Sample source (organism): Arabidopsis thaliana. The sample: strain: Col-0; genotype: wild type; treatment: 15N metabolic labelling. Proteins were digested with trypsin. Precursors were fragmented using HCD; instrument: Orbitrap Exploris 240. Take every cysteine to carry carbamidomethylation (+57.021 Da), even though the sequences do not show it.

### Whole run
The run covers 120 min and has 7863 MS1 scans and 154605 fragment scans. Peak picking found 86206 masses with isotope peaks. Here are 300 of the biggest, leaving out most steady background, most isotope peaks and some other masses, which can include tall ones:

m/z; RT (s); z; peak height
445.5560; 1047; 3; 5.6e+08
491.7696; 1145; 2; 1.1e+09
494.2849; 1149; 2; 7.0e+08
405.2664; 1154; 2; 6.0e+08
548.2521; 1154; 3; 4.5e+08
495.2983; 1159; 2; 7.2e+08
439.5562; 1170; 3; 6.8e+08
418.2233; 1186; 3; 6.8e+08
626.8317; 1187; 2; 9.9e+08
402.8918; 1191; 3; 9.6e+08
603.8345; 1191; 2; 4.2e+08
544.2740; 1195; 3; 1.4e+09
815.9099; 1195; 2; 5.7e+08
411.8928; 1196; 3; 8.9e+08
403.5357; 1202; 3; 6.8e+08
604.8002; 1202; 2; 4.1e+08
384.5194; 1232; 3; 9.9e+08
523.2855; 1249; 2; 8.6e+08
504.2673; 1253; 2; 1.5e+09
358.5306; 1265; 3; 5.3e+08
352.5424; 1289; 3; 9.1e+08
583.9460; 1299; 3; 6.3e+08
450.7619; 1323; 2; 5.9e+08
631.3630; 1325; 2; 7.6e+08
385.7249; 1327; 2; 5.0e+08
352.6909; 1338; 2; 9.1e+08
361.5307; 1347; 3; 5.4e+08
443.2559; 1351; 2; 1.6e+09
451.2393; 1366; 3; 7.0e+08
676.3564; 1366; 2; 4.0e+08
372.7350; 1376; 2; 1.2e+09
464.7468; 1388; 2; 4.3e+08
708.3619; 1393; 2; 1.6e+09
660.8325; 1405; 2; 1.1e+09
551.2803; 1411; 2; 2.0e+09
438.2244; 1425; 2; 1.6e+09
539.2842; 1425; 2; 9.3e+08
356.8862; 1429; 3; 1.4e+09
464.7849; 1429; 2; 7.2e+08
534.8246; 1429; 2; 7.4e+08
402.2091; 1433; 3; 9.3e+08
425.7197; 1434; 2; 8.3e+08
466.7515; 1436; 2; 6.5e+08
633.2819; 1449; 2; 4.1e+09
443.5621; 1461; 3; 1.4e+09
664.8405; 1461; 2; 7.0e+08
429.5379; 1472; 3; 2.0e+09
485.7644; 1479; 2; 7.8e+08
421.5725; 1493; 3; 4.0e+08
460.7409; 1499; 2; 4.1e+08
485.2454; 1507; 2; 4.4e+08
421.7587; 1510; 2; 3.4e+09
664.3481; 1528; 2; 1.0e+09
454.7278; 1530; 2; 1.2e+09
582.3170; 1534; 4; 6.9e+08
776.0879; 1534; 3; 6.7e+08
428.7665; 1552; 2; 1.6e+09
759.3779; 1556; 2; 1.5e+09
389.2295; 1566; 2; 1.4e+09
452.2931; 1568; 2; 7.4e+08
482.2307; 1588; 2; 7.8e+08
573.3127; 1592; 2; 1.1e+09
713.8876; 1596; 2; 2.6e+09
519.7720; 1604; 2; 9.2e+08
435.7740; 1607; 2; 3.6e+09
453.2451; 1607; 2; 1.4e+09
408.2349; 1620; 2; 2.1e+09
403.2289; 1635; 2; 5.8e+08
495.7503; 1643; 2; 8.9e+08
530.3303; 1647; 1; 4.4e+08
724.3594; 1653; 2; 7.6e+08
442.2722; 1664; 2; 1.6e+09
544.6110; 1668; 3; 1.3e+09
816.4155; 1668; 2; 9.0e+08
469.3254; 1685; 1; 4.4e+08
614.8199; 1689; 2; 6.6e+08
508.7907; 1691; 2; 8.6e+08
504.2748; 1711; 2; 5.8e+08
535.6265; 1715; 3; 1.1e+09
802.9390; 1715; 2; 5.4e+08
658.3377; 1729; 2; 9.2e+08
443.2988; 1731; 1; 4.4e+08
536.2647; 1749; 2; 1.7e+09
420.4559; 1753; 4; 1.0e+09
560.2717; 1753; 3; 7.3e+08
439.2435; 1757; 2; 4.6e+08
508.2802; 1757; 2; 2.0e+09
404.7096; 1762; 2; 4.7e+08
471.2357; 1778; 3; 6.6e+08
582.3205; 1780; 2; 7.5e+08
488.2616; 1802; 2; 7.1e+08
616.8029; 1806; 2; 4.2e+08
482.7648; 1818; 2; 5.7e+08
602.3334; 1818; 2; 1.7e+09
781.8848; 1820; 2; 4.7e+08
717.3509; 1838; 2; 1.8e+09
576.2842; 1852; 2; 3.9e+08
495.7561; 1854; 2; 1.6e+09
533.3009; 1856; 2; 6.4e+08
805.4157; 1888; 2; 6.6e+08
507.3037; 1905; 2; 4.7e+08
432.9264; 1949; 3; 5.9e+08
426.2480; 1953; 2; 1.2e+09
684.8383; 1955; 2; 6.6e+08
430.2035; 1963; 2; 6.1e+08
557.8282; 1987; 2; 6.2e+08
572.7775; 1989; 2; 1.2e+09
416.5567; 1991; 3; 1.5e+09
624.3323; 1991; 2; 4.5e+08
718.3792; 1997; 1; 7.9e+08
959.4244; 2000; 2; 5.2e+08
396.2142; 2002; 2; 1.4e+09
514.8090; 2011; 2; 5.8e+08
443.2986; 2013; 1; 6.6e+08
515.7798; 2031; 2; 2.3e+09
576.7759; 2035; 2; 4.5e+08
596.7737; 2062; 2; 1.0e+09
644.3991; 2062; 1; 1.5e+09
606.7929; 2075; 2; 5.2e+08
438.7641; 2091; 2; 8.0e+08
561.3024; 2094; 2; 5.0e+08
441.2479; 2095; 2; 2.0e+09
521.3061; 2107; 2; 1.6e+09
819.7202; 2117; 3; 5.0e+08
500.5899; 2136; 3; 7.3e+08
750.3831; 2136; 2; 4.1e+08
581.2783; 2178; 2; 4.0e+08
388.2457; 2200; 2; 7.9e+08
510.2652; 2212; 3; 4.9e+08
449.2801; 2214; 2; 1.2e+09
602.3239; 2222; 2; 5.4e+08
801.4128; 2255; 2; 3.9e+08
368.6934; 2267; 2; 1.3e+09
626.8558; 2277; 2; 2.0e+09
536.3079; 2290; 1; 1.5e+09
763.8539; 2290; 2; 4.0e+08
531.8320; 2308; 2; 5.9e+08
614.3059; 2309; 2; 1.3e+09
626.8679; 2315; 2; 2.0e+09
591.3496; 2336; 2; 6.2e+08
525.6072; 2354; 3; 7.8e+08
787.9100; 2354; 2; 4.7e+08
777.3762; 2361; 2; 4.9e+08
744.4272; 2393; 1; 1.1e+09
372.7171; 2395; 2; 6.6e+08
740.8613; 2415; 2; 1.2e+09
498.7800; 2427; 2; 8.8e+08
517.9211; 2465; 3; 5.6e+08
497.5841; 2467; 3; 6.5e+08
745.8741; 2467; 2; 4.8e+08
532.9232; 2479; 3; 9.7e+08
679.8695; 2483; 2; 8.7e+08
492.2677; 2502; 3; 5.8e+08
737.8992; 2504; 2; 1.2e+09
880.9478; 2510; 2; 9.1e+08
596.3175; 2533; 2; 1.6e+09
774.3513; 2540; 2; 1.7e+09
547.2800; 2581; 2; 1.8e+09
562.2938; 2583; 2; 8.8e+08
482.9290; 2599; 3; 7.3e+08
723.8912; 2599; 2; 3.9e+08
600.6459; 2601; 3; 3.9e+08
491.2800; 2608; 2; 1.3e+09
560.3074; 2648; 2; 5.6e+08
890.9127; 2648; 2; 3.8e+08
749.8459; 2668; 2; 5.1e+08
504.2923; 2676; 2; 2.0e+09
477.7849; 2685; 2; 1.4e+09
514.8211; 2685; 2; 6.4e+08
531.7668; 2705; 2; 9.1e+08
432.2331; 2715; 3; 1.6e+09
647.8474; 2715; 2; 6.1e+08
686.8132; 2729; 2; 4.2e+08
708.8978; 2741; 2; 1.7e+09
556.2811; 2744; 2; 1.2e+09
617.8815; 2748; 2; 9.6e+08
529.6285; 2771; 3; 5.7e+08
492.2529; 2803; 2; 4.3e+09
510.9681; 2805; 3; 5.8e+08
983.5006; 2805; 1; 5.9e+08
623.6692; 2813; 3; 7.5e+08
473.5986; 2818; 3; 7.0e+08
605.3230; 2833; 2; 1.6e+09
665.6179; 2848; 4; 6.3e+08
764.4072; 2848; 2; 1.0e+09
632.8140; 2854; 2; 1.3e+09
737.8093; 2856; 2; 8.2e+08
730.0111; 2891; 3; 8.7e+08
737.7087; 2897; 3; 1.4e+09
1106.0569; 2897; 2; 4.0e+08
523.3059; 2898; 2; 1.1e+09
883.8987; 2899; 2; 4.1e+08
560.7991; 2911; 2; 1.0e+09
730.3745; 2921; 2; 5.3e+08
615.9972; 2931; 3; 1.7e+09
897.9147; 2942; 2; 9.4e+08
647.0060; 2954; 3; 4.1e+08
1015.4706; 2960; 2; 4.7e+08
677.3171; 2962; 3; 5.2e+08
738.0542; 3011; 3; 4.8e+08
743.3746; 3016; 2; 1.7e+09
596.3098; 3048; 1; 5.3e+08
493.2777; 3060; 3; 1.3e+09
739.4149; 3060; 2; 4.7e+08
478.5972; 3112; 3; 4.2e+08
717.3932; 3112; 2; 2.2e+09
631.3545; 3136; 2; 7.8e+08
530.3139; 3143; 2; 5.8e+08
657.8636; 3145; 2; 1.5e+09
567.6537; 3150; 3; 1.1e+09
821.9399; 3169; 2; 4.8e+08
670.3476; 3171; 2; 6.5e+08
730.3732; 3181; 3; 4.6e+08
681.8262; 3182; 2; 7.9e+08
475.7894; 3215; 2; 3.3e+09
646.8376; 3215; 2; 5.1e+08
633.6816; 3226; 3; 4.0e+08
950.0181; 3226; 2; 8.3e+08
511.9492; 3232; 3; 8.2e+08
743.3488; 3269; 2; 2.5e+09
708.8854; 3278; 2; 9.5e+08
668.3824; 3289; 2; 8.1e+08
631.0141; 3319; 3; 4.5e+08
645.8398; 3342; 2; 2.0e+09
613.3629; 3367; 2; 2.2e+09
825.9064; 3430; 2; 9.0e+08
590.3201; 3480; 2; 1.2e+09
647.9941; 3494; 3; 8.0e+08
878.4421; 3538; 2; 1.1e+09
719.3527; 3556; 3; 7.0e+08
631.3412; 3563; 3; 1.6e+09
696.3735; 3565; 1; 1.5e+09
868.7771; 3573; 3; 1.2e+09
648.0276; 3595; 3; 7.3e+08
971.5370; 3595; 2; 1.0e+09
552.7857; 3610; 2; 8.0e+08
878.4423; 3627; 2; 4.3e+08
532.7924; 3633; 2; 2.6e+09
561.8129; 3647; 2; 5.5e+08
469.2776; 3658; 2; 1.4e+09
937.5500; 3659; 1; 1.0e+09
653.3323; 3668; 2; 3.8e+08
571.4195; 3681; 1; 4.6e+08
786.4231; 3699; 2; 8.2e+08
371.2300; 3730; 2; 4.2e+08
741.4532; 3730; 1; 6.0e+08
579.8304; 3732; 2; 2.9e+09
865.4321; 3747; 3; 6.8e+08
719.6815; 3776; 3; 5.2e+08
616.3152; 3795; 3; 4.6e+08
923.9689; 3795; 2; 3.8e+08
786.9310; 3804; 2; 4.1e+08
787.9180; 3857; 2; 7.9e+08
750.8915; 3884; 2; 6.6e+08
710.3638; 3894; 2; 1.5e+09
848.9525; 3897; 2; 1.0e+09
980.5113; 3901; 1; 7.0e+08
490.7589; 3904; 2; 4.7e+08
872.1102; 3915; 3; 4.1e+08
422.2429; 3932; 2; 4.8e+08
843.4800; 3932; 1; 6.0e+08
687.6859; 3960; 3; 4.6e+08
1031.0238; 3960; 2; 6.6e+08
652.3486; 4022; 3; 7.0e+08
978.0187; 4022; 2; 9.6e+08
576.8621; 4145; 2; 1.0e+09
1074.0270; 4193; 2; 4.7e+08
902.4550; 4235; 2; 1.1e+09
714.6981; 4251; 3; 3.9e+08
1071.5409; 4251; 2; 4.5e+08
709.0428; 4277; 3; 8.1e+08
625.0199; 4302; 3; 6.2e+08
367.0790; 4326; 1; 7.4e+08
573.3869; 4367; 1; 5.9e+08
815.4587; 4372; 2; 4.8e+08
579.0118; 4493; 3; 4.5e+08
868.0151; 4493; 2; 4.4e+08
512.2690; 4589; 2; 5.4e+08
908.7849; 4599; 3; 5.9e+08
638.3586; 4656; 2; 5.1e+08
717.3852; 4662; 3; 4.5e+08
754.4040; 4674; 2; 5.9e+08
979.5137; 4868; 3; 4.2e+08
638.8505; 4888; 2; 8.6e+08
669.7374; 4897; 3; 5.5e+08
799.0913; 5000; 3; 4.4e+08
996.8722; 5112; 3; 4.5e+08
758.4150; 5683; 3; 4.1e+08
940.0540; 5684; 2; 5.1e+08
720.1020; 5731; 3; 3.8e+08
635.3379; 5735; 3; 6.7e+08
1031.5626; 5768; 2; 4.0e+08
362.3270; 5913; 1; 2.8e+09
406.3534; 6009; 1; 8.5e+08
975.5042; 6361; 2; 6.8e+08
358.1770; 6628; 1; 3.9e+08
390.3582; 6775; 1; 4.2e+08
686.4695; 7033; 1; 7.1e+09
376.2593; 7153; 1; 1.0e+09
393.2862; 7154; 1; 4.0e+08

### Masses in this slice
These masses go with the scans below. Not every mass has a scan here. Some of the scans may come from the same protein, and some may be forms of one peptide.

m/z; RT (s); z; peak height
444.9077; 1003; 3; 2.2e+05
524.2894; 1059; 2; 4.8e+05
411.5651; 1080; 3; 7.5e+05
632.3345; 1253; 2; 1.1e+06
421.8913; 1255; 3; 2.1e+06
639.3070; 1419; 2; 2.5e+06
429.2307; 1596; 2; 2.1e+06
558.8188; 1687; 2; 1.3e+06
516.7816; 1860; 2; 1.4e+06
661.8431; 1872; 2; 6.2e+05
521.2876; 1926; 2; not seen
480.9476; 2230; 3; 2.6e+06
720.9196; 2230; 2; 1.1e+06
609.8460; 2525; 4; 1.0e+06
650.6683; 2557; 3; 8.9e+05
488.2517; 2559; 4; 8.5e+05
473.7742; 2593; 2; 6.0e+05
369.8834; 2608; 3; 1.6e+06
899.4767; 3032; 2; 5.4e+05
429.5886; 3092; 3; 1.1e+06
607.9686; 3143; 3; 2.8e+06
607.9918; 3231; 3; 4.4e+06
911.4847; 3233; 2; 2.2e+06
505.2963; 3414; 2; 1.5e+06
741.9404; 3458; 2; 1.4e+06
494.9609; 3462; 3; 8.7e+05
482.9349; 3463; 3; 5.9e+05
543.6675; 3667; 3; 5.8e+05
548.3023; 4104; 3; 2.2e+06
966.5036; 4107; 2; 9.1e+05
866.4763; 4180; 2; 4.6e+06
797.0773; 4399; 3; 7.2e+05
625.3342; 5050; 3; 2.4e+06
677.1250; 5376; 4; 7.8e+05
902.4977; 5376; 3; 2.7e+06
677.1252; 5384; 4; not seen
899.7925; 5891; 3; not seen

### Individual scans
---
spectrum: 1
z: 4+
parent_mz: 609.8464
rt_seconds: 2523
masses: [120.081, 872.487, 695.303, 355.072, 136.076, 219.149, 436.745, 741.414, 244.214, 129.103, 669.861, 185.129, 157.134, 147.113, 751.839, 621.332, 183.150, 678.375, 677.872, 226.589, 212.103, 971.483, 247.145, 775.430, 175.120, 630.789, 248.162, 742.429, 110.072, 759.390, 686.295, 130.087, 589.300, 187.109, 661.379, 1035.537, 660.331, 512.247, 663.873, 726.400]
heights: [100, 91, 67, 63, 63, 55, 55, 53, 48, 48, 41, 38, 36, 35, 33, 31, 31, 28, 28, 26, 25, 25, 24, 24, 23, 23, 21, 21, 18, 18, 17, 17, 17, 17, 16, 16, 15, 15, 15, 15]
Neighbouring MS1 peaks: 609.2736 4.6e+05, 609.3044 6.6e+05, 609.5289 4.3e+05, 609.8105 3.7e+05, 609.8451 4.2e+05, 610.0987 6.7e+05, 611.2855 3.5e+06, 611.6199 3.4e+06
Assignment: IAYVHSLKEEAIPIPNQTAITK (90%)
Source protein: hypothetical protein (AT9943_LOCUS16861, A0A7G2F177)
Annotated peaks:
110.072	immonium H
129.103	y1-18
130.087	y1-17
136.076	immonium Y
147.113	y1
157.134	a2
185.129	b2
248.162	y2
436.745	y8(2+)
512.247	int PNQTA
621.332	b11(2+)
677.872	b12(2+)
678.375	b12(2+) M+1
726.400	b13(2+)
775.430	y7
872.487	y8

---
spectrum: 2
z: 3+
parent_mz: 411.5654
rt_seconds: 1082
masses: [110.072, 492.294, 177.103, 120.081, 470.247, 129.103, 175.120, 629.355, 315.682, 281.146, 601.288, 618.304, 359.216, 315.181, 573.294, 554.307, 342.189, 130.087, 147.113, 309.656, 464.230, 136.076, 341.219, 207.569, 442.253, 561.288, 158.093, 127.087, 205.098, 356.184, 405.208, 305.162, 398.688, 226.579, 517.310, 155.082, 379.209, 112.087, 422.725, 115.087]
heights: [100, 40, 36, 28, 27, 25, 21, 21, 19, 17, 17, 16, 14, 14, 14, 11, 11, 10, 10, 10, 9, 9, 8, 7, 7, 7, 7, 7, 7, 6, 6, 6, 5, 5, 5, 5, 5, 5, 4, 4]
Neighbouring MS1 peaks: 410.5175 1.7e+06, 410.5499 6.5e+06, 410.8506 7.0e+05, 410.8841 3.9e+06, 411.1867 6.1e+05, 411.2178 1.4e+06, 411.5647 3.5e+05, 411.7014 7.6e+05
Assignment: HQLHLQSIEK (99%)
Source protein: Nuclear-pore anchor (NUA, A4GSN8)
Annotated peaks:
110.072	immonium H
129.103	y1-18
130.087	y1-17
147.113	y1
315.181	b5(2+)
359.216	y6(2+)
379.209	b3
422.725	b7(2+)
629.355	b5
Likely interfering peptide: RANQMHGLFR, 3+, precursor 410.55. Ions: y1 175.120, b3 342.189, b4 470.247, y4 492.294, b5 601.288

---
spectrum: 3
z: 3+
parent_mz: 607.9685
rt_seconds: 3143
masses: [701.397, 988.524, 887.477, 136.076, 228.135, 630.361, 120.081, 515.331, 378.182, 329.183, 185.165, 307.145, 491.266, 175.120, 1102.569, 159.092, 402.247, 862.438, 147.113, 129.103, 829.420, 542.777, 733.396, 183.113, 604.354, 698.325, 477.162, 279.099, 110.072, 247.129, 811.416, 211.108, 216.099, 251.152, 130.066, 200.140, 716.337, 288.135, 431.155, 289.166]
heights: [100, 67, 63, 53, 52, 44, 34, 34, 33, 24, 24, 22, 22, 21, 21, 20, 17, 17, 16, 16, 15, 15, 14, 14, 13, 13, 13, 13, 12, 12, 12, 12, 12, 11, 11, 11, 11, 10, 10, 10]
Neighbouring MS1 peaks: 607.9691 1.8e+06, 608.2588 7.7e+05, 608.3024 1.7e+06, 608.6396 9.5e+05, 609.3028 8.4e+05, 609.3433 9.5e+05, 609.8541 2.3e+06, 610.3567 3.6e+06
Assignment: LHTNYSLMEELIACK (99%)
Source protein: Cell division protein FtsY homolog, chloroplastic (CPFTSY, O80842)
Annotated peaks:
110.072	immonium H
129.103	y1-18
136.076	immonium Y
147.113	y1
251.152	b2
307.145	y2
378.182	y3
491.266	y4
604.354	y5
698.325	b6-18
716.337	b6
733.396	y6
811.416	b7-18
829.420	b7
862.438	y7

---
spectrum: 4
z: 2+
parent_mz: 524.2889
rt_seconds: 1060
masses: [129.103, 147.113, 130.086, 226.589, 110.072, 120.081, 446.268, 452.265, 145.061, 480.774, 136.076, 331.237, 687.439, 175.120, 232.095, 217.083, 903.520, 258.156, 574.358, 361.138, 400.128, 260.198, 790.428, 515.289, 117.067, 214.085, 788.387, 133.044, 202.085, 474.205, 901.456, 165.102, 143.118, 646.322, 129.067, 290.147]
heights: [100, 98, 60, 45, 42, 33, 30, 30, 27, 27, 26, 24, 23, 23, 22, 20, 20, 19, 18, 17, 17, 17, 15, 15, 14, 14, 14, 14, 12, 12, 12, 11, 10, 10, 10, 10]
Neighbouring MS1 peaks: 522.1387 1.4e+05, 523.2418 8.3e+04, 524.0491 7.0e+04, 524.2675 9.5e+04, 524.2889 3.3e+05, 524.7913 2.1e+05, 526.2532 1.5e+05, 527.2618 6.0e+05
Assignment: SGSEIKDALK (99%)
Source protein: Cell division protein FtsY homolog, chloroplastic (CPFTSY, O80842)
Annotated peaks:
117.067	a2
129.103	y1-18
130.086	y1-17
145.061	b2
147.113	y1
214.085	b3-18
217.083	int SE
232.095	b3
260.198	y2
331.237	y3
361.138	b4
446.268	y4
452.265	y8(2+)
480.774	y9(2+)
515.289	precursor-18(2+)
574.358	y5
687.439	y6
788.387	b8
901.456	b9
903.520	y8

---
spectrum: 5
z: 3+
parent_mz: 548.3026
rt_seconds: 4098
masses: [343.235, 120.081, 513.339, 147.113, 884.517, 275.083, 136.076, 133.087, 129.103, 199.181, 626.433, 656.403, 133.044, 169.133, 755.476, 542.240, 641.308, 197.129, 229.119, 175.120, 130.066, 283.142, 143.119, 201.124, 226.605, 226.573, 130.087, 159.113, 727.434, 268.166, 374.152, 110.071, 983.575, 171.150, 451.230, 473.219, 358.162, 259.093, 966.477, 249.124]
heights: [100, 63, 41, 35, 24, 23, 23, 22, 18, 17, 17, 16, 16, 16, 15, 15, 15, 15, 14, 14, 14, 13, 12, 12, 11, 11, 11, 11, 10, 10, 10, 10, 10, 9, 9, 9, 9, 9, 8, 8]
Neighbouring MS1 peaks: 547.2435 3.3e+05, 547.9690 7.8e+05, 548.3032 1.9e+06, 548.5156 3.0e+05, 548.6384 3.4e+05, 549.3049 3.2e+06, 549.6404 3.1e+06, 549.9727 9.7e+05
Assignment: GGCVVSVVEELGIPVK isolated at M+1 (99%)
Source protein: Cell division protein FtsY homolog, chloroplastic (CPFTSY, O80842)
Annotated peaks:
129.103	y1-18
130.087	y1-17
133.044	immonium C(cam)
147.113	y1
169.133	int PV-28
197.129	int PV
201.124	int VE-28
229.119	int VE
259.093	int EE
268.166	int GIP
275.083	b3
343.235	y3
358.162	int VEE
374.152	b4
473.219	b5
513.339	y5
542.240	b6-18
626.433	y6
641.308	b7-18
755.476	y7
884.517	y8
983.575	y9

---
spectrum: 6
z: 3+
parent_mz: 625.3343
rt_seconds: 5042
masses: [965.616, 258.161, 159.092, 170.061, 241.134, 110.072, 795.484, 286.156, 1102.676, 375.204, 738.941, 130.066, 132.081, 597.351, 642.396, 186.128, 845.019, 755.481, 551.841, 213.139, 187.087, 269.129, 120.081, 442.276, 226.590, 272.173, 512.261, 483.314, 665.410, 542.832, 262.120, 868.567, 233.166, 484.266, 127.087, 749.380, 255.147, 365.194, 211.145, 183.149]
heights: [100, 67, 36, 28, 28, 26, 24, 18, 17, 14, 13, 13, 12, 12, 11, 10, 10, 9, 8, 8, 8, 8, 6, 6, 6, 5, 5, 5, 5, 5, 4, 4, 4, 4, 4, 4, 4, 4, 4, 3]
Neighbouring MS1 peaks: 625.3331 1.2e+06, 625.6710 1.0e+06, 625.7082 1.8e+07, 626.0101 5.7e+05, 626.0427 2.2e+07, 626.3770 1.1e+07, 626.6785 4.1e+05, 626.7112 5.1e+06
Assignment: VLDELEEALLVSDFGPK (60%)
Source protein: Cell division protein FtsY homolog, chloroplastic (CPFTSY, O80842), if the peptide is right
Annotated peaks:
120.081	immonium F
749.380	y7

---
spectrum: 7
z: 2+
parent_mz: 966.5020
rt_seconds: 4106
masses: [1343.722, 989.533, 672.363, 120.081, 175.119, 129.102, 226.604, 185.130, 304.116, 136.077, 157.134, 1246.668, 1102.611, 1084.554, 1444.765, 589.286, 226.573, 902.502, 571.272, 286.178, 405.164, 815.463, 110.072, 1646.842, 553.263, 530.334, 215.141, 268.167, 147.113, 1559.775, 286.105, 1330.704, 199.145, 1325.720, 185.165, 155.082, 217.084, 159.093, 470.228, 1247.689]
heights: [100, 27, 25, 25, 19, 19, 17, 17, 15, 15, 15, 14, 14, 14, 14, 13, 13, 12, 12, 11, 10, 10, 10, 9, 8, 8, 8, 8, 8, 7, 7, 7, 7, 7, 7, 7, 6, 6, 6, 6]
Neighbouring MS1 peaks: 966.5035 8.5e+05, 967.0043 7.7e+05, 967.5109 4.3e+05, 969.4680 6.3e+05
Assignment: ALTSDTPGSLSSGLDELLR (99%)
Source protein: E3 ubiquitin-protein ligase UPL2 (UPL2, Q8H0T4)
Annotated peaks:
155.082	int PG
157.134	a2
175.119	y1
185.130	b2
215.141	int LT
217.084	int DT
268.167	b3-18
286.105	int TSD-18
286.178	b3
304.116	int TSD
405.164	int TSDT
470.228	b5-18
530.334	y4
571.272	b6-18
589.286	b6
672.363	y13(2+)
815.463	y7
902.502	y8
989.533	y9
1102.611	y10
1246.668	y12
1325.720	y13-18
1343.722	y13
1444.765	y14
1559.775	y15
1646.842	y16

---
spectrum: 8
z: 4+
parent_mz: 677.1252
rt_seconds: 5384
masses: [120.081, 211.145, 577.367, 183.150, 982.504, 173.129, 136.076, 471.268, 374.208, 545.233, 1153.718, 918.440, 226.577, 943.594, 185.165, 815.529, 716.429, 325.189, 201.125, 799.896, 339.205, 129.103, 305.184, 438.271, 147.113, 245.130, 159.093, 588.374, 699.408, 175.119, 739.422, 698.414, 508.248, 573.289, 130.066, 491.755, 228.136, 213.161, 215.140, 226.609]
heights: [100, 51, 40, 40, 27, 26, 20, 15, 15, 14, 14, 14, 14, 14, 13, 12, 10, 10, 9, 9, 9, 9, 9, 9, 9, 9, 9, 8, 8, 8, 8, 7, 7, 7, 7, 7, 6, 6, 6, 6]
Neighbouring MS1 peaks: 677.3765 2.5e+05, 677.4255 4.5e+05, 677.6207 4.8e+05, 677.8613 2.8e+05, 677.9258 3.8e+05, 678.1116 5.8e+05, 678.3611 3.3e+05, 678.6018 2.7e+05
Assignment: IVSGAPNEILLVLDGNTGLNMLPQAR (60%)
Source protein: Cell division protein FtsY homolog, chloroplastic (CPFTSY, O80842), if the peptide is right
Annotated peaks:
175.119	y1
185.165	a2
213.161	b2
339.205	b4-18
374.208	y3
471.268	y4
491.755	y9-17(2+)
982.504	y9-17

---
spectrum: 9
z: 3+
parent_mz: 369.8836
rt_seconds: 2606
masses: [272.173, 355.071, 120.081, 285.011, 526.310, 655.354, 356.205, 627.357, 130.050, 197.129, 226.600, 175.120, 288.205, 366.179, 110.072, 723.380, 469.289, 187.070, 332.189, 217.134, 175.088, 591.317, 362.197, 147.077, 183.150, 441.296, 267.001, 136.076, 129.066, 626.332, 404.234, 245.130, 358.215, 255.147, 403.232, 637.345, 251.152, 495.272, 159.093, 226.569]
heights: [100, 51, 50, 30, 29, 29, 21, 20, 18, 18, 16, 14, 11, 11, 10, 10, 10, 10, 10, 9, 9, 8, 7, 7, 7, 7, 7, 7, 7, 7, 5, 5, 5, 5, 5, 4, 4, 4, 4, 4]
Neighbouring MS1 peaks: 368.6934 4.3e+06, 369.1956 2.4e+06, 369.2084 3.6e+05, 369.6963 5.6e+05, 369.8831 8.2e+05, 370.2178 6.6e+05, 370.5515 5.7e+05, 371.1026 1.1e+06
Assignment: LPFLHLDPR (95%)
Source protein: Nuclear pore complex protein NUP93A (NUP93A, O22224) (or a close relative)
Annotated peaks:
110.072	immonium H
120.081	immonium F
175.120	y1
183.150	a2
255.147	y2-17
272.173	y2
332.189	y8(3+)
358.215	b3
366.179	int HLD
495.272	int PFLH
637.345	y5
723.380	int PFLHLD

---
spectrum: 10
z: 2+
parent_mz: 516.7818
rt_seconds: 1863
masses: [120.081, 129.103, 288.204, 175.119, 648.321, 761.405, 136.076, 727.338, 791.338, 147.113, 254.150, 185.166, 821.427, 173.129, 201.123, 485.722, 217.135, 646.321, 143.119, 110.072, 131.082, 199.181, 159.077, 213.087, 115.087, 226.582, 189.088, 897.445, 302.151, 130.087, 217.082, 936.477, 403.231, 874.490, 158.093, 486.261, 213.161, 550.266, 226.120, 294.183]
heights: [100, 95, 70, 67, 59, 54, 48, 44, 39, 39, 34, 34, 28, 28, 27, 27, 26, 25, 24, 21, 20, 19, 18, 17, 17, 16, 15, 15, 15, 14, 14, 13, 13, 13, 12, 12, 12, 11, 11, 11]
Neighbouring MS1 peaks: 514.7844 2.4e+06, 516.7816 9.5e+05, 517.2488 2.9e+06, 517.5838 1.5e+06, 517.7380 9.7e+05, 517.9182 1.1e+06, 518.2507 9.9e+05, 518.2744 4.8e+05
Assignment: ASLLTDDGIK (90%)
Source protein: Nuclear-pore anchor (NUA, A4GSN8)
Annotated peaks:
129.103	y1-18
130.087	y1-17
131.082	a2
147.113	y1
159.077	b2
254.150	b3-18
648.321	y6
761.405	y7
874.490	y8

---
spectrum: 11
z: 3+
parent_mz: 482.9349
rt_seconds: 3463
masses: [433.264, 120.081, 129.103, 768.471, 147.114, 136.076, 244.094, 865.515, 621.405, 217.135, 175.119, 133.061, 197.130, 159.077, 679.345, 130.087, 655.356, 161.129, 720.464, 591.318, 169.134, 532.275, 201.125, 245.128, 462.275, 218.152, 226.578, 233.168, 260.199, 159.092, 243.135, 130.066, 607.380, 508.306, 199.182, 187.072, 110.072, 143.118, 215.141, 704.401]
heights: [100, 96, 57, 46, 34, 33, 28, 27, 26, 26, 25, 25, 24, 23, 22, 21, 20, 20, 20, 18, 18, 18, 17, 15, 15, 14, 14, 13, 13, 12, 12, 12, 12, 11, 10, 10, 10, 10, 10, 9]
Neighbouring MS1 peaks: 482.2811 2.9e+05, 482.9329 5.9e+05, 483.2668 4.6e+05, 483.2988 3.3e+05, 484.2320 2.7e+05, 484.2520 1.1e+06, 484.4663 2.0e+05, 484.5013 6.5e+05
Assignment: DALKESVLEMLAK (95%)
Source protein: Cell division protein FtsY homolog, chloroplastic (CPFTSY, O80842)
Annotated peaks:
129.103	y1-18
130.087	y1-17
147.114	y1
159.077	a2
187.072	b2
201.125	y2-17
218.152	y2
462.275	y4
591.318	y5
704.401	y6

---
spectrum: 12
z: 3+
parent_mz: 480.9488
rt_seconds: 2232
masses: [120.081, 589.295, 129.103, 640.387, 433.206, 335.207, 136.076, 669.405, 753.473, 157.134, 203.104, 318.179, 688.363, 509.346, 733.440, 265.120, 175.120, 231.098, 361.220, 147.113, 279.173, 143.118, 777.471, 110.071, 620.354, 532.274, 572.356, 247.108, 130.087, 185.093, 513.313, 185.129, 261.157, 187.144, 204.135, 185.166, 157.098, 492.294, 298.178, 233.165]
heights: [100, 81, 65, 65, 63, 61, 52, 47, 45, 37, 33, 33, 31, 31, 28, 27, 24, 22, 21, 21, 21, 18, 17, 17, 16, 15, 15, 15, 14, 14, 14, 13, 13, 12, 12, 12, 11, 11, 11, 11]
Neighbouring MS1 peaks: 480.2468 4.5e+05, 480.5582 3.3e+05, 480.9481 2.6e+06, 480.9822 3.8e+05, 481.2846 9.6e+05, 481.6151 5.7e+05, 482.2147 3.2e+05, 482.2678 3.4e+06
Assignment: KPAVIMIVGVN(deam)GGGK (99%)
Source protein: Cell division protein FtsY homolog, chloroplastic (CPFTSY, O80842)
Annotated peaks:
129.103	y1-18
130.087	y1-17
147.113	y1
204.135	y2
261.157	y3
318.179	y4
433.206	y5
509.346	b5
532.274	y6
589.295	y7
640.387	b6
688.363	y8
753.473	b7

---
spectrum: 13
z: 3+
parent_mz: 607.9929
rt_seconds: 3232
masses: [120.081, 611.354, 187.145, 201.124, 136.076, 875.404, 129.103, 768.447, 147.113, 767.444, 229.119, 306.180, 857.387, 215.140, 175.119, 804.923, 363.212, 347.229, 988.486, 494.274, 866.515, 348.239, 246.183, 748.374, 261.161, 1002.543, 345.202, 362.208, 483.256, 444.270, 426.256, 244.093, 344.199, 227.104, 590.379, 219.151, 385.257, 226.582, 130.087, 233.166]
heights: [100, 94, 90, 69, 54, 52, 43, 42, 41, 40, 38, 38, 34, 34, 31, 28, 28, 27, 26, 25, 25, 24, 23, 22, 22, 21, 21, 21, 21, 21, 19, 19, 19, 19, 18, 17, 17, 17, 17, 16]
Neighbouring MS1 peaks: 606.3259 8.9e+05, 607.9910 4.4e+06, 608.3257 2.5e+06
Assignment: PVSQAMQDVVGVPEIPR (90%)
Source protein: hypothetical protein (At4g34290, A0A178UX40)
Annotated peaks:
175.119	y1
306.180	y5(2+)
385.257	y3
483.256	b5
611.354	y5
767.444	y7
857.387	b8
866.515	y8

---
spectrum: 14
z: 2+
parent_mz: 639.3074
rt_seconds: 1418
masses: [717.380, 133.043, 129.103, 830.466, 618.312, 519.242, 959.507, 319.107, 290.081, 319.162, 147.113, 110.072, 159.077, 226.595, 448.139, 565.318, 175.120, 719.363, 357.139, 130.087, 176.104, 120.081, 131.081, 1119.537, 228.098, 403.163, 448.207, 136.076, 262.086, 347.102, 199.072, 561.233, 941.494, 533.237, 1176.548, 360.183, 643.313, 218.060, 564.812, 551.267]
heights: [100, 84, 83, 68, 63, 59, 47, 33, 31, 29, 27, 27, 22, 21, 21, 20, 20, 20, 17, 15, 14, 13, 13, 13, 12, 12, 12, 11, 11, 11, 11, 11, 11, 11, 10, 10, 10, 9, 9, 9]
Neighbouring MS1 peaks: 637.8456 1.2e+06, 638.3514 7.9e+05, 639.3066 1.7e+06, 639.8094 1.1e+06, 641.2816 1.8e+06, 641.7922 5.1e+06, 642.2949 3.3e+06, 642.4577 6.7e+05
Assignment: TGCEIVVAEGDK (99%)
Source protein: Cell division protein FtsY homolog, chloroplastic (CPFTSY, O80842)
Annotated peaks:
129.103	y1-18
130.087	y1-17
131.081	a2
133.043	immonium C(cam)
147.113	y1
159.077	b2
218.060	int GC
262.086	int CE-28
290.081	int CE
319.107	b3
319.162	y3
347.102	int GCE
403.163	int CEI
448.207	y4
519.242	y5
533.237	a5
551.267	y10-18(2+)
561.233	b5
618.312	y6
717.380	y7
830.466	y8
941.494	y9-18
959.507	y9
1119.537	y10
1176.548	y11

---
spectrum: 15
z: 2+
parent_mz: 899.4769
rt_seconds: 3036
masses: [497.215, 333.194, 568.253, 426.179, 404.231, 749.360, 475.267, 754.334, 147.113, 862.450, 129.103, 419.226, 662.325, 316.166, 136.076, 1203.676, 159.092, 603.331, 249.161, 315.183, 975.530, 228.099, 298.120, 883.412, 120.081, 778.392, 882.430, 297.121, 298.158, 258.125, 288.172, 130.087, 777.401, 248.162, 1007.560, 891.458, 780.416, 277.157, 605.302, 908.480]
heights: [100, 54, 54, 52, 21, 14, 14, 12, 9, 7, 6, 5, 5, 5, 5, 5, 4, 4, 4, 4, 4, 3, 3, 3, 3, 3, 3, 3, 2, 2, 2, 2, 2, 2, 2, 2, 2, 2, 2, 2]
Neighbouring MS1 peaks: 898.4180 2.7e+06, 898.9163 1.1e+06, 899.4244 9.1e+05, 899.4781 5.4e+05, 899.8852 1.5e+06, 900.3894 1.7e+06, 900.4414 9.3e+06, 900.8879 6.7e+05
Assignment: LYGSSSPVVQLTASNFK (90%)
Source protein: Protein disulfide-isomerase 2-3 (PDIL2-3, O48773)
Annotated peaks:
120.081	immonium F
129.103	y1-18
130.087	y1-17
136.076	immonium Y
147.113	y1
249.161	a2
277.157	b2
316.166	b3-18
780.416	y7
891.458	y8-17
908.480	y8
1007.560	y9
1203.676	y11

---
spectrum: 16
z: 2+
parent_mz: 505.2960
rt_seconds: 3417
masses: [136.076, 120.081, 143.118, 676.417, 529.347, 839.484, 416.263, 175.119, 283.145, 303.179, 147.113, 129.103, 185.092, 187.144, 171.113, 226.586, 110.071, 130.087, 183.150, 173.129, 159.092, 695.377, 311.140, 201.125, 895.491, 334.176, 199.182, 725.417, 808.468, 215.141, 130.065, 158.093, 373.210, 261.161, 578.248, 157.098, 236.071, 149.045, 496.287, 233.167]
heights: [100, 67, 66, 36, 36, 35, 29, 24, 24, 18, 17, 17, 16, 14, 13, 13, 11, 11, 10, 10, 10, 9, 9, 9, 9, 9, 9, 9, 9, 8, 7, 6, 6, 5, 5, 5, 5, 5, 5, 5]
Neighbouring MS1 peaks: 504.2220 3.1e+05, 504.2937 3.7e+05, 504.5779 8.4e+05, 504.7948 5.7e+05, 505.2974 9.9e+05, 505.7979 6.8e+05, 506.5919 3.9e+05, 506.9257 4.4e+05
Assignment: GIYFLLGAR (99%)
Source protein: Nuclear pore complex protein NUP93A (NUP93A, O22224)
Annotated peaks:
120.081	immonium F
136.076	immonium Y
143.118	a2
158.093	y1-17
171.113	b2
175.119	y1
233.167	int FL-28
261.161	int FL
283.145	int YF-28
303.179	y3
311.140	int YF
334.176	b3
416.263	y4
496.287	precursor-18(2+)
529.347	y5
676.417	y6
839.484	y7

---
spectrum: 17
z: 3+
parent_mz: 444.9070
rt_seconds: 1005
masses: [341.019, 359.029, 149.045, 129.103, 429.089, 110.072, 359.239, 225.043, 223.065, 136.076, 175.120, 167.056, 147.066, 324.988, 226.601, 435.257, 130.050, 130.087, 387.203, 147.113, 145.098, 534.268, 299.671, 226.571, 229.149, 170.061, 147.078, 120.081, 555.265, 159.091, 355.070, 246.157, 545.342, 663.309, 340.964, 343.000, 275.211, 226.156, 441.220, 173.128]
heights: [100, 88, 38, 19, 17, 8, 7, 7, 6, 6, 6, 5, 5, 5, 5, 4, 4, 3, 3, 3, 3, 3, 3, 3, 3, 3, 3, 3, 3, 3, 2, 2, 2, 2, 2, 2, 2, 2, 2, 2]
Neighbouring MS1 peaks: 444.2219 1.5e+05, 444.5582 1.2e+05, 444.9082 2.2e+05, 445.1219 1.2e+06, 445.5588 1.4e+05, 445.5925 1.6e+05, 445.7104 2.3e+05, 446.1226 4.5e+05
Assignment: KREEMNSVLAR (90%)
Source protein: Nuclear-pore anchor (NUA, A4GSN8)
Annotated peaks:
175.120	y1
246.157	y2
359.239	y3
387.203	y7-17(2+)
545.342	y5

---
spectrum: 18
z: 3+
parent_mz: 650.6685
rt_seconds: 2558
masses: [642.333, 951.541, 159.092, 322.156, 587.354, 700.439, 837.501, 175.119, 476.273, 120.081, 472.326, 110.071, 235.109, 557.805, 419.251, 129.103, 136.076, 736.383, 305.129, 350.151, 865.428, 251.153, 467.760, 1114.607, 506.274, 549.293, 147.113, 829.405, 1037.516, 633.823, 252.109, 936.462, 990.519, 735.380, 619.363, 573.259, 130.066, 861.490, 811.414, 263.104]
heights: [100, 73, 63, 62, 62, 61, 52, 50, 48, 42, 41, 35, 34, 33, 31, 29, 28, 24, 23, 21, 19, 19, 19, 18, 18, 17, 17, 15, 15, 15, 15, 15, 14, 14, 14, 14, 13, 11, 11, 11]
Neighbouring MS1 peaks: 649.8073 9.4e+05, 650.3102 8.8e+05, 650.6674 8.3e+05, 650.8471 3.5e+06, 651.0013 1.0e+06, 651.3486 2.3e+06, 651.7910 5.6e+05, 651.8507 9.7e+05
Relative to scan 3, the neutral mass is about 128.10 Da heavier. Shared peaks include that scan's b2, b7 and y1. Moved by the same mass: scan 3's y3 to 506.274 (y4 here), y4 to 619.363 (y5 here), y6 to 861.490 (y7 here), y7 to 990.519 (y8 here).
Assignment: LHTNYSLMEELIACKK (90%)
Source protein: Cell division protein FtsY homolog, chloroplastic (CPFTSY, O80842)
Annotated peaks:
110.071	immonium H
129.103	y1-18
136.076	immonium Y
147.113	y1
251.153	b2
506.274	y4
619.363	y5
811.414	b7-18
829.405	b7
861.490	y7
990.519	y8

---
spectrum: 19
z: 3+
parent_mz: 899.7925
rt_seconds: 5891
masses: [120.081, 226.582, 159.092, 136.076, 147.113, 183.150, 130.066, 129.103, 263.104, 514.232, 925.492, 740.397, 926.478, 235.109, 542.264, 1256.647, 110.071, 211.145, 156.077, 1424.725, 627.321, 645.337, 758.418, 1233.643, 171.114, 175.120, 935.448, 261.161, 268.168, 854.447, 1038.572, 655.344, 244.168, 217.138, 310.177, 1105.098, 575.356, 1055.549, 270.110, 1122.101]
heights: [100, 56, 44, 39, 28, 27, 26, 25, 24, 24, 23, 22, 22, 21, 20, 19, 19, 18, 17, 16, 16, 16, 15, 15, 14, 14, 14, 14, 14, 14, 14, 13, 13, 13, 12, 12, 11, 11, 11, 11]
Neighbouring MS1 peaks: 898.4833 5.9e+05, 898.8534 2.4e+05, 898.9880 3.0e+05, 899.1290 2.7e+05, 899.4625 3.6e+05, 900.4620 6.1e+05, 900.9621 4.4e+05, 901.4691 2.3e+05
Assignment: EGTIMLLPSGASNPASMIAQALTMYK isolated at M+2 (80%); else EGTIMLLPSGASN(deam)PASMIAQALTMYK isolated at M+1 (10%)
Either deamidation, or the instrument picked a heavier isotope.
Source protein: hypothetical protein (AT9943_LOCUS16861, A0A7G2F177)
Annotated peaks (top candidate):
129.103	y1-18
136.076	immonium Y
147.113	y1
270.110	b3-18
310.177	y2
514.232	b5-18
542.264	y4
627.321	b6-18
645.337	b6
655.344	y5
740.397	b7-18
758.418	b7
854.447	y7
925.492	y8
1038.572	y9
1256.647	y11
1424.725	y13

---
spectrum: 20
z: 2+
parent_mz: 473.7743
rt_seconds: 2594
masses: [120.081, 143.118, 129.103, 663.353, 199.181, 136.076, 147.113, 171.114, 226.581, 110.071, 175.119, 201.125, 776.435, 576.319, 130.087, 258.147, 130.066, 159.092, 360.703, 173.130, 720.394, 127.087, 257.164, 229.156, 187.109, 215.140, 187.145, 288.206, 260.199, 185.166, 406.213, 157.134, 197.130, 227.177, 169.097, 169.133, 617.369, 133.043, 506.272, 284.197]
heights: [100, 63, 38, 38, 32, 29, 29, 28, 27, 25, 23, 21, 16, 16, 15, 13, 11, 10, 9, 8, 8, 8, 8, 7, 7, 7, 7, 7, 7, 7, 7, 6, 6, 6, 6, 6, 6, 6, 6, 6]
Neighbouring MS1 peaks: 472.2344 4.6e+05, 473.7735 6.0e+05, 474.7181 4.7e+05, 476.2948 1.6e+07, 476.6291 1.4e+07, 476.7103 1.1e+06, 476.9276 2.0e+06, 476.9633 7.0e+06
Assignment: GLLSGLMQK (99%)
Source protein: E3 ubiquitin-protein ligase UPL2 (UPL2, Q8H0T4) (or a close relative)
Annotated peaks:
129.103	y1-18
130.087	y1-17
143.118	a2
147.113	y1
171.114	b2
257.164	y2-18
258.147	y2-17
284.197	b3
406.213	y3
576.319	y5
663.353	y6
776.435	y7

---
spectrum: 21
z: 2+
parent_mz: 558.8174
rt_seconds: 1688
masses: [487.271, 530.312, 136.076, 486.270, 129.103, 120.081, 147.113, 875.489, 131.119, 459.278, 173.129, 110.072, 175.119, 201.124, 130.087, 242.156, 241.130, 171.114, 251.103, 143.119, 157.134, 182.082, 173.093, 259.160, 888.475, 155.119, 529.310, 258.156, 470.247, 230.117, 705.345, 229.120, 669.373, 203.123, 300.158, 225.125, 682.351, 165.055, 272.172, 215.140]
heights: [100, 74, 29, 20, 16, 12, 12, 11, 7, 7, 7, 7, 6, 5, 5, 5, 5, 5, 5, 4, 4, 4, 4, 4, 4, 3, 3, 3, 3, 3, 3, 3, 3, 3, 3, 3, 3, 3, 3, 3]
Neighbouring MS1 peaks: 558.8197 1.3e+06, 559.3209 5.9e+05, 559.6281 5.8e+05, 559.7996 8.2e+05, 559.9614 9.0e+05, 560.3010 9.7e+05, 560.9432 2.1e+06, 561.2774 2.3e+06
Assignment: LQSQLESALK (60%)
Source protein: Nuclear-pore anchor (NUA, A4GSN8), if the peptide is right
Annotated peaks:
129.103	y1-18
130.087	y1-17
147.113	y1
225.125	b2-17
682.351	b6-17
875.489	y8

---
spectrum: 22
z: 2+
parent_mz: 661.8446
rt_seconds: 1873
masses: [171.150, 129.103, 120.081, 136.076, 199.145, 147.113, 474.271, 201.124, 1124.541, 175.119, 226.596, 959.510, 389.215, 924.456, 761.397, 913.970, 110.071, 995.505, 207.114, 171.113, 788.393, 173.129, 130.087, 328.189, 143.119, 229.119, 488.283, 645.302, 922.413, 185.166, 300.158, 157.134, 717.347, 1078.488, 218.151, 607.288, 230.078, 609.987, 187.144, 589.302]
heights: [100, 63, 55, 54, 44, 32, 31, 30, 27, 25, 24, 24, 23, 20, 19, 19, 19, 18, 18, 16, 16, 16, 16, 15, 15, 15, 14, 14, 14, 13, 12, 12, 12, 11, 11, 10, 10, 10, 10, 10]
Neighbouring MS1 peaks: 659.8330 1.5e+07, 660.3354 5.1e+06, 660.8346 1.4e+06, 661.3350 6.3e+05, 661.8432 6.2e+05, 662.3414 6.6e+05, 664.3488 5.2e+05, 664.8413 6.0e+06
Assignment: VVEAYCLVNQK (99%)
Source protein: Nuclear-pore anchor (NUA, A4GSN8)
Annotated peaks:
129.103	y1-18
130.087	y1-17
136.076	immonium Y
147.113	y1
171.150	a2
199.145	b2
201.124	int VE-28
229.119	int VE
300.158	int VEA
328.189	b3
389.215	y3
488.283	y4
761.397	y6
924.456	y7
995.505	y8
1124.541	y9

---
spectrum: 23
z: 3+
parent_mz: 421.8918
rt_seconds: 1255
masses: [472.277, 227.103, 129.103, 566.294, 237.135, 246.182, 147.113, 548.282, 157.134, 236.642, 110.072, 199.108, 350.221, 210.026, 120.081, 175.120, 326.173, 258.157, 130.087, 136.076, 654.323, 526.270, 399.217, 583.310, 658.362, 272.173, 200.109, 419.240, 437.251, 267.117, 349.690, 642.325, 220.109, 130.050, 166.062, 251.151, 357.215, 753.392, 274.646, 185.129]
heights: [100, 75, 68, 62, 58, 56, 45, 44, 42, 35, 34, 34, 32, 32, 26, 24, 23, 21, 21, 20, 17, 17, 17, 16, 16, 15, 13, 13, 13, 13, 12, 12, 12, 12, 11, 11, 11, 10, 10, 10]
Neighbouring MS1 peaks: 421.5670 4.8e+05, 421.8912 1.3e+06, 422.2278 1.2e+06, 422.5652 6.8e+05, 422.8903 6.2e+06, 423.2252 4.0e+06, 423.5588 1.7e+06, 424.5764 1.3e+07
Assignment: VHISEPEPEVK (99%)
Source protein: Dehydrin ERD14 (ERD14, P42763)
Annotated peaks:
110.072	immonium H
129.103	y1-18
130.087	y1-17
147.113	y1
199.108	int EP-28
227.103	int EP
236.642	y4(2+)
237.135	b2
246.182	y2
251.151	int HI
274.646	b5-18(2+)
326.173	int PEV
349.690	y6(2+)
350.221	b3
357.215	y3-18
419.240	b4-18
437.251	b4
472.277	y4
548.282	b5-18
566.294	b5
583.310	y5-18

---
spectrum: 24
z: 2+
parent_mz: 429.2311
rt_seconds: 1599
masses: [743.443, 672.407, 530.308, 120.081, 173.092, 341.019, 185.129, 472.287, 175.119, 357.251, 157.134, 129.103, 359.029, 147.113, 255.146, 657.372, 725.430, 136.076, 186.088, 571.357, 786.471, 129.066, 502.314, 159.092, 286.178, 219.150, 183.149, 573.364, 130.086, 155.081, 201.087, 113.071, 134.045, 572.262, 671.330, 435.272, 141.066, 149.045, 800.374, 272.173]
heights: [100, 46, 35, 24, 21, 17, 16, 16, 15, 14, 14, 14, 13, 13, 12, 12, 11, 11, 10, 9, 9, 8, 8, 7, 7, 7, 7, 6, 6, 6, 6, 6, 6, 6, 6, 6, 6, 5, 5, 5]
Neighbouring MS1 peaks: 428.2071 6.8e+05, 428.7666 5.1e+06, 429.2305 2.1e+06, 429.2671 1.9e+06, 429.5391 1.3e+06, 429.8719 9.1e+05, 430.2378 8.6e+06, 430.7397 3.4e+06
Assignment: AEWNPIK (70%)
Source protein: Pre-mRNA-processing factor 19 homolog 1 (PRP19A, Q94BR4), if the peptide is right
Annotated peaks:
129.103	y1-18
130.086	y1-17
147.113	y1
159.092	immonium W
173.092	a2
201.087	b2
357.251	y3
657.372	y5

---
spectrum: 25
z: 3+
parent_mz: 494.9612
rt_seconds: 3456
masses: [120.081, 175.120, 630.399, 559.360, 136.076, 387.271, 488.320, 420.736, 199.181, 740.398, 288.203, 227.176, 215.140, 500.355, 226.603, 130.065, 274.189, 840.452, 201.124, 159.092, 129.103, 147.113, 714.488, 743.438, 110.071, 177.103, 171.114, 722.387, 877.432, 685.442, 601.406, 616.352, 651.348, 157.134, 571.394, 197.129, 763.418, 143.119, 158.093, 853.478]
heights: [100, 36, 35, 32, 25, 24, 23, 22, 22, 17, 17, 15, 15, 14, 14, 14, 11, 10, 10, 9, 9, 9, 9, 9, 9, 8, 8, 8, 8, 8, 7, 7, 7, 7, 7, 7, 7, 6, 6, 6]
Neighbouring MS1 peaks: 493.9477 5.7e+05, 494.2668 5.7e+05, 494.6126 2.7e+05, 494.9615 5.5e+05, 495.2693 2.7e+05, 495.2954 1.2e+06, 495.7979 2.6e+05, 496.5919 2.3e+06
Assignment: VPAGVSGTALAASLLR (90%)
Source protein: Nuclear-pore anchor (NUA, A4GSN8)
Annotated peaks:
158.093	y1-17
175.120	y1
197.129	b2
288.203	y2
488.320	y4
559.360	y5
630.399	y6
651.348	b8-18
722.387	b9-18
740.398	b9
853.478	b10

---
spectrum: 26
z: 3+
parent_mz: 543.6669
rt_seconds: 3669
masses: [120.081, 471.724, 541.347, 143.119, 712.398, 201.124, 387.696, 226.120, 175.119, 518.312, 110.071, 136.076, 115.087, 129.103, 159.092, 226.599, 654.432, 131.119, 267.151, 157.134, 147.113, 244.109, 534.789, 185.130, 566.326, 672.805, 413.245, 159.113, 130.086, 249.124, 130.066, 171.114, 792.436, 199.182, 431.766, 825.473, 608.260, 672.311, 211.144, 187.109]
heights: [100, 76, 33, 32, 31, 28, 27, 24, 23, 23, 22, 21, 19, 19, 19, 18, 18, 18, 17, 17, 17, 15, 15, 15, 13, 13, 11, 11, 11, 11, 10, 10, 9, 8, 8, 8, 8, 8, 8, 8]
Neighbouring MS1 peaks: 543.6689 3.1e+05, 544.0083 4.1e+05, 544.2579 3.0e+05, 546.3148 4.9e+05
Assignment: LAPGVGLAAPQIGVPLR (90%)
Source protein: Peptide deformylase 1A, chloroplastic/mitochondrial (PDF1A, Q9FV53)
Annotated peaks:
157.134	a2
175.119	y1
185.130	b2
431.766	y8-17(2+)
541.347	y5
654.432	y6

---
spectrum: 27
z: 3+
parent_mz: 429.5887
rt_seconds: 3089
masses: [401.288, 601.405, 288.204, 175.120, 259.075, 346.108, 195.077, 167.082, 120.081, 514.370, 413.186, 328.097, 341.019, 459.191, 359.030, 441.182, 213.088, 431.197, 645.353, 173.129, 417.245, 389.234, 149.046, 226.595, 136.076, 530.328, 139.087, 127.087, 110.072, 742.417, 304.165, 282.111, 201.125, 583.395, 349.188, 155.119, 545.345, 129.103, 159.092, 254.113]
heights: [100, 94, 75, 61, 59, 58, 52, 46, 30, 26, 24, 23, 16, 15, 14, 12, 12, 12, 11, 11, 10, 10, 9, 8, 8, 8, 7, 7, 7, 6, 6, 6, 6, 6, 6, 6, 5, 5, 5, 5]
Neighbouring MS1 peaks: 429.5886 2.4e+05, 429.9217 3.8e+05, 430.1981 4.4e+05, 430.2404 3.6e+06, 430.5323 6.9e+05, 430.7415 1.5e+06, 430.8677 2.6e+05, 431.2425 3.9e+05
Assignment: KVGLFPDLLER (99%)
Source protein: Protein IN CHLOROPLAST ATPASE BIOGENESIS, chloroplastic (PAB, Q94JY0)
Annotated peaks:
120.081	immonium F
175.120	y1
304.165	y2
417.245	y3
530.328	y4
545.345	b5
645.353	y5
742.417	y6

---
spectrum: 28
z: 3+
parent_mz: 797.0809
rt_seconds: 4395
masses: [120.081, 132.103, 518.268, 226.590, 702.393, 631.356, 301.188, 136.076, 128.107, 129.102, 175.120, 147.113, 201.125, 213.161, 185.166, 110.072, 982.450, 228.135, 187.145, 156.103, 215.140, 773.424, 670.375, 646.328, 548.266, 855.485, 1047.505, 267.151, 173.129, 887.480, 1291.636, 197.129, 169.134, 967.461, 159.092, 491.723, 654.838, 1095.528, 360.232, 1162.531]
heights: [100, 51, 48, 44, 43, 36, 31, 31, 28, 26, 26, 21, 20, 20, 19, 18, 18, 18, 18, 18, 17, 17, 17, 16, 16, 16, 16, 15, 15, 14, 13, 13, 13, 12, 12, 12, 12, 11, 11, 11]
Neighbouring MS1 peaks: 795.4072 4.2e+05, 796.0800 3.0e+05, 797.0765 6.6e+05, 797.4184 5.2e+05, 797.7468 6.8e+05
Assignment: LGISAEVITELTDCNAALSQQR (90%)
Source protein: Pre-mRNA-processing factor 19 homolog 1 (PRP19A, Q94BR4)
Annotated peaks:
175.120	y1
518.268	y4
631.356	y5
670.375	b7
702.393	y6
773.424	y7
887.480	y8
1047.505	y9
1162.531	y10

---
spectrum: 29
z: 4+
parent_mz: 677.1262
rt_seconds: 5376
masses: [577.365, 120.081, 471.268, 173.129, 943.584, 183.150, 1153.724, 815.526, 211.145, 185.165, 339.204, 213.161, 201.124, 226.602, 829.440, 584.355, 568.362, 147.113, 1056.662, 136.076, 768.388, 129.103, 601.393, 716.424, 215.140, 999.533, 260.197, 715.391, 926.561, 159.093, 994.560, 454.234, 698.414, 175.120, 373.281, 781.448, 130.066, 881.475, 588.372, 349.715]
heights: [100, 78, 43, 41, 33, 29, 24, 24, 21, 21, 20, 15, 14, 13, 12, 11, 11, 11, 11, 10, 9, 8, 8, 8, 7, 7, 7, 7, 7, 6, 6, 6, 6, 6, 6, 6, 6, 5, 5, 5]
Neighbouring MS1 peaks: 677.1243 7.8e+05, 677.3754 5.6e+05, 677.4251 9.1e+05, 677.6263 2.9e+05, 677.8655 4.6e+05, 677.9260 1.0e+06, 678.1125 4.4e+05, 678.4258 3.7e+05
Assignment: IVSGAPNEILLVLDGNTGLNMLPQAR (90%)
Source protein: Cell division protein FtsY homolog, chloroplastic (CPFTSY, O80842)
Annotated peaks:
175.120	y1
185.165	a2
213.161	b2
339.204	b4-18
454.234	y4-17
471.268	y4
584.355	y5
715.391	y6
768.388	b8
829.440	y7
881.475	b9
994.560	b10
999.533	y9
Likely interfering peptide: SLPLQTLIDILK, 2+, precursor 677.43. Ions: y1 147.113, b2 201.124, y2 260.197, y3 373.281, y5 601.393, y7 815.526, y8 943.584, y10 1153.724

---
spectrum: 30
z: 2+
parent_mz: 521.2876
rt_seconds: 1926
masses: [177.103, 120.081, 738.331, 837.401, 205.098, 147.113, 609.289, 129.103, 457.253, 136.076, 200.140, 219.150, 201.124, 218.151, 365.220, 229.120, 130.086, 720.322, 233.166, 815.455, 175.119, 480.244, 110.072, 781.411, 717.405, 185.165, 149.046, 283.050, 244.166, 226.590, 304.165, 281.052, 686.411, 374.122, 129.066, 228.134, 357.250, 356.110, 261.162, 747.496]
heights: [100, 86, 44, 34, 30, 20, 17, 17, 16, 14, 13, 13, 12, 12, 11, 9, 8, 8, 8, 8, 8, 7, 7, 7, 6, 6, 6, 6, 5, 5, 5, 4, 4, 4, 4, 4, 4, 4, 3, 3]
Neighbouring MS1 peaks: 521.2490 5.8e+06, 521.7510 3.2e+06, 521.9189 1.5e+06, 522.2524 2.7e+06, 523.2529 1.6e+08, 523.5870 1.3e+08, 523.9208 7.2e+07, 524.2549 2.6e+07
Assignment: not identified

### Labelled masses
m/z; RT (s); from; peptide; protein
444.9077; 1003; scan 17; KREEMNSVLAR; NUA
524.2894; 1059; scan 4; SGSEIKDALK; CPFTSY
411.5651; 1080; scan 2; HQLHLQSIEK; NUA
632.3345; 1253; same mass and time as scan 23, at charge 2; VHISEPEPEVK; ERD14
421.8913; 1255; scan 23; VHISEPEPEVK; ERD14
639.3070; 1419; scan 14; TGCEIVVAEGDK; CPFTSY
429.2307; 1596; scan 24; AEWNPIK (uncertain); PRP19A, if the peptide is right
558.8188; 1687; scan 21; LQSQLESALK (uncertain); NUA, if the peptide is right
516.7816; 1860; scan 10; ASLLTDDGIK; NUA
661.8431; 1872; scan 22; VVEAYCLVNQK; NUA
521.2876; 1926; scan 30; not assigned; -
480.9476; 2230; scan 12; KPAVIMIVGVN(deam)GGGK; CPFTSY
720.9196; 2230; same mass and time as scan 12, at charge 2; KPAVIMIVGVN(deam)GGGK; CPFTSY
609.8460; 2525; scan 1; IAYVHSLKEEAIPIPNQTAITK; hypothetical protein (A0A7G2F177)
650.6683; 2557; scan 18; LHTNYSLMEELIACKK; CPFTSY
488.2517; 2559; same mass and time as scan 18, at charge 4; LHTNYSLMEELIACKK; CPFTSY
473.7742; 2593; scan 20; GLLSGLMQK; UPL2 (or a close relative)
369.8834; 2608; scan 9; LPFLHLDPR; NUP93A (or a close relative)
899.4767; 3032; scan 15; LYGSSSPVVQLTASNFK; PDIL2-3
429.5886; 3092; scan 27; KVGLFPDLLER; PAB
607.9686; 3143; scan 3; LHTNYSLMEELIACK; CPFTSY
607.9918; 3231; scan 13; PVSQAMQDVVGVPEIPR; hypothetical protein (A0A178UX40)
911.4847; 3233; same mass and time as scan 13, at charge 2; PVSQAMQDVVGVPEIPR; hypothetical protein (A0A178UX40)
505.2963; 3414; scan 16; GIYFLLGAR; NUP93A
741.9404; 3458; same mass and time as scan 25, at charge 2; VPAGVSGTALAASLLR; NUA
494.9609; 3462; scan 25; VPAGVSGTALAASLLR; NUA
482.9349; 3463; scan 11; DALKESVLEMLAK; CPFTSY
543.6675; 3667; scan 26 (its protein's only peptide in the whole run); LAPGVGLAAPQIGVPLR; PDF1A (rests on one peptide)
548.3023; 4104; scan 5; GGCVVSVVEELGIPVK isolated at M+1; CPFTSY
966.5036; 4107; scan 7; ALTSDTPGSLSSGLDELLR; UPL2
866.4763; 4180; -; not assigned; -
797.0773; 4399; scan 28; LGISAEVITELTDCNAALSQQR; PRP19A
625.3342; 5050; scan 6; VLDELEEALLVSDFGPK (uncertain); CPFTSY, if the peptide is right
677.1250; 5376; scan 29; IVSGAPNEILLVLDGNTGLNMLPQAR; CPFTSY
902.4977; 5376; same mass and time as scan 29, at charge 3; IVSGAPNEILLVLDGNTGLNMLPQAR; CPFTSY
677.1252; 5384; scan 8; IVSGAPNEILLVLDGNTGLNMLPQAR (uncertain); CPFTSY, if the peptide is right
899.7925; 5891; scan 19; EGTIMLLPSGASNPASMIAQALTMYK isolated at M+2 (uncertain); hypothetical protein (A0A7G2F177)

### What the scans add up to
- Scans 1 and 19: 2 peptides of hypothetical protein (AT9943_LOCUS16861, A0A7G2F177). These scans cover residues 98-119 and 317-342 of its 589 residues.
- Scans 2, 10, 17, 22 and 25: 5 peptides of Nuclear-pore anchor (NUA, A4GSN8). These scans cover residues 97-106, 393-408, 465-475, 740-750 and 1256-1265 of its 2093 residues. Scan 21 may belong here too.
- Scans 3, 4, 5, 11, 12, 14, 18 and 29: 8 peptides of Cell division protein FtsY homolog, chloroplastic (CPFTSY, O80842). These scans cover residues 132-150, 163-177, 218-229, 259-274, 279-304 and 326-341 of its 366 residues. Scans 6 and 8 may belong here too.
- Scans 7 and 20: 2 peptides of E3 ubiquitin-protein ligase UPL2 (UPL2, Q8H0T4). These scans cover residues 346-354 and 626-644 of its 3658 residues. 1 of the peptides could also come from a close relative.
- Scans 9 and 16: 2 peptides of Nuclear pore complex protein NUP93A (NUP93A, O22224). These scans cover residues 633-641 and 781-789 of its 861 residues. 1 of the peptides could also come from a close relative.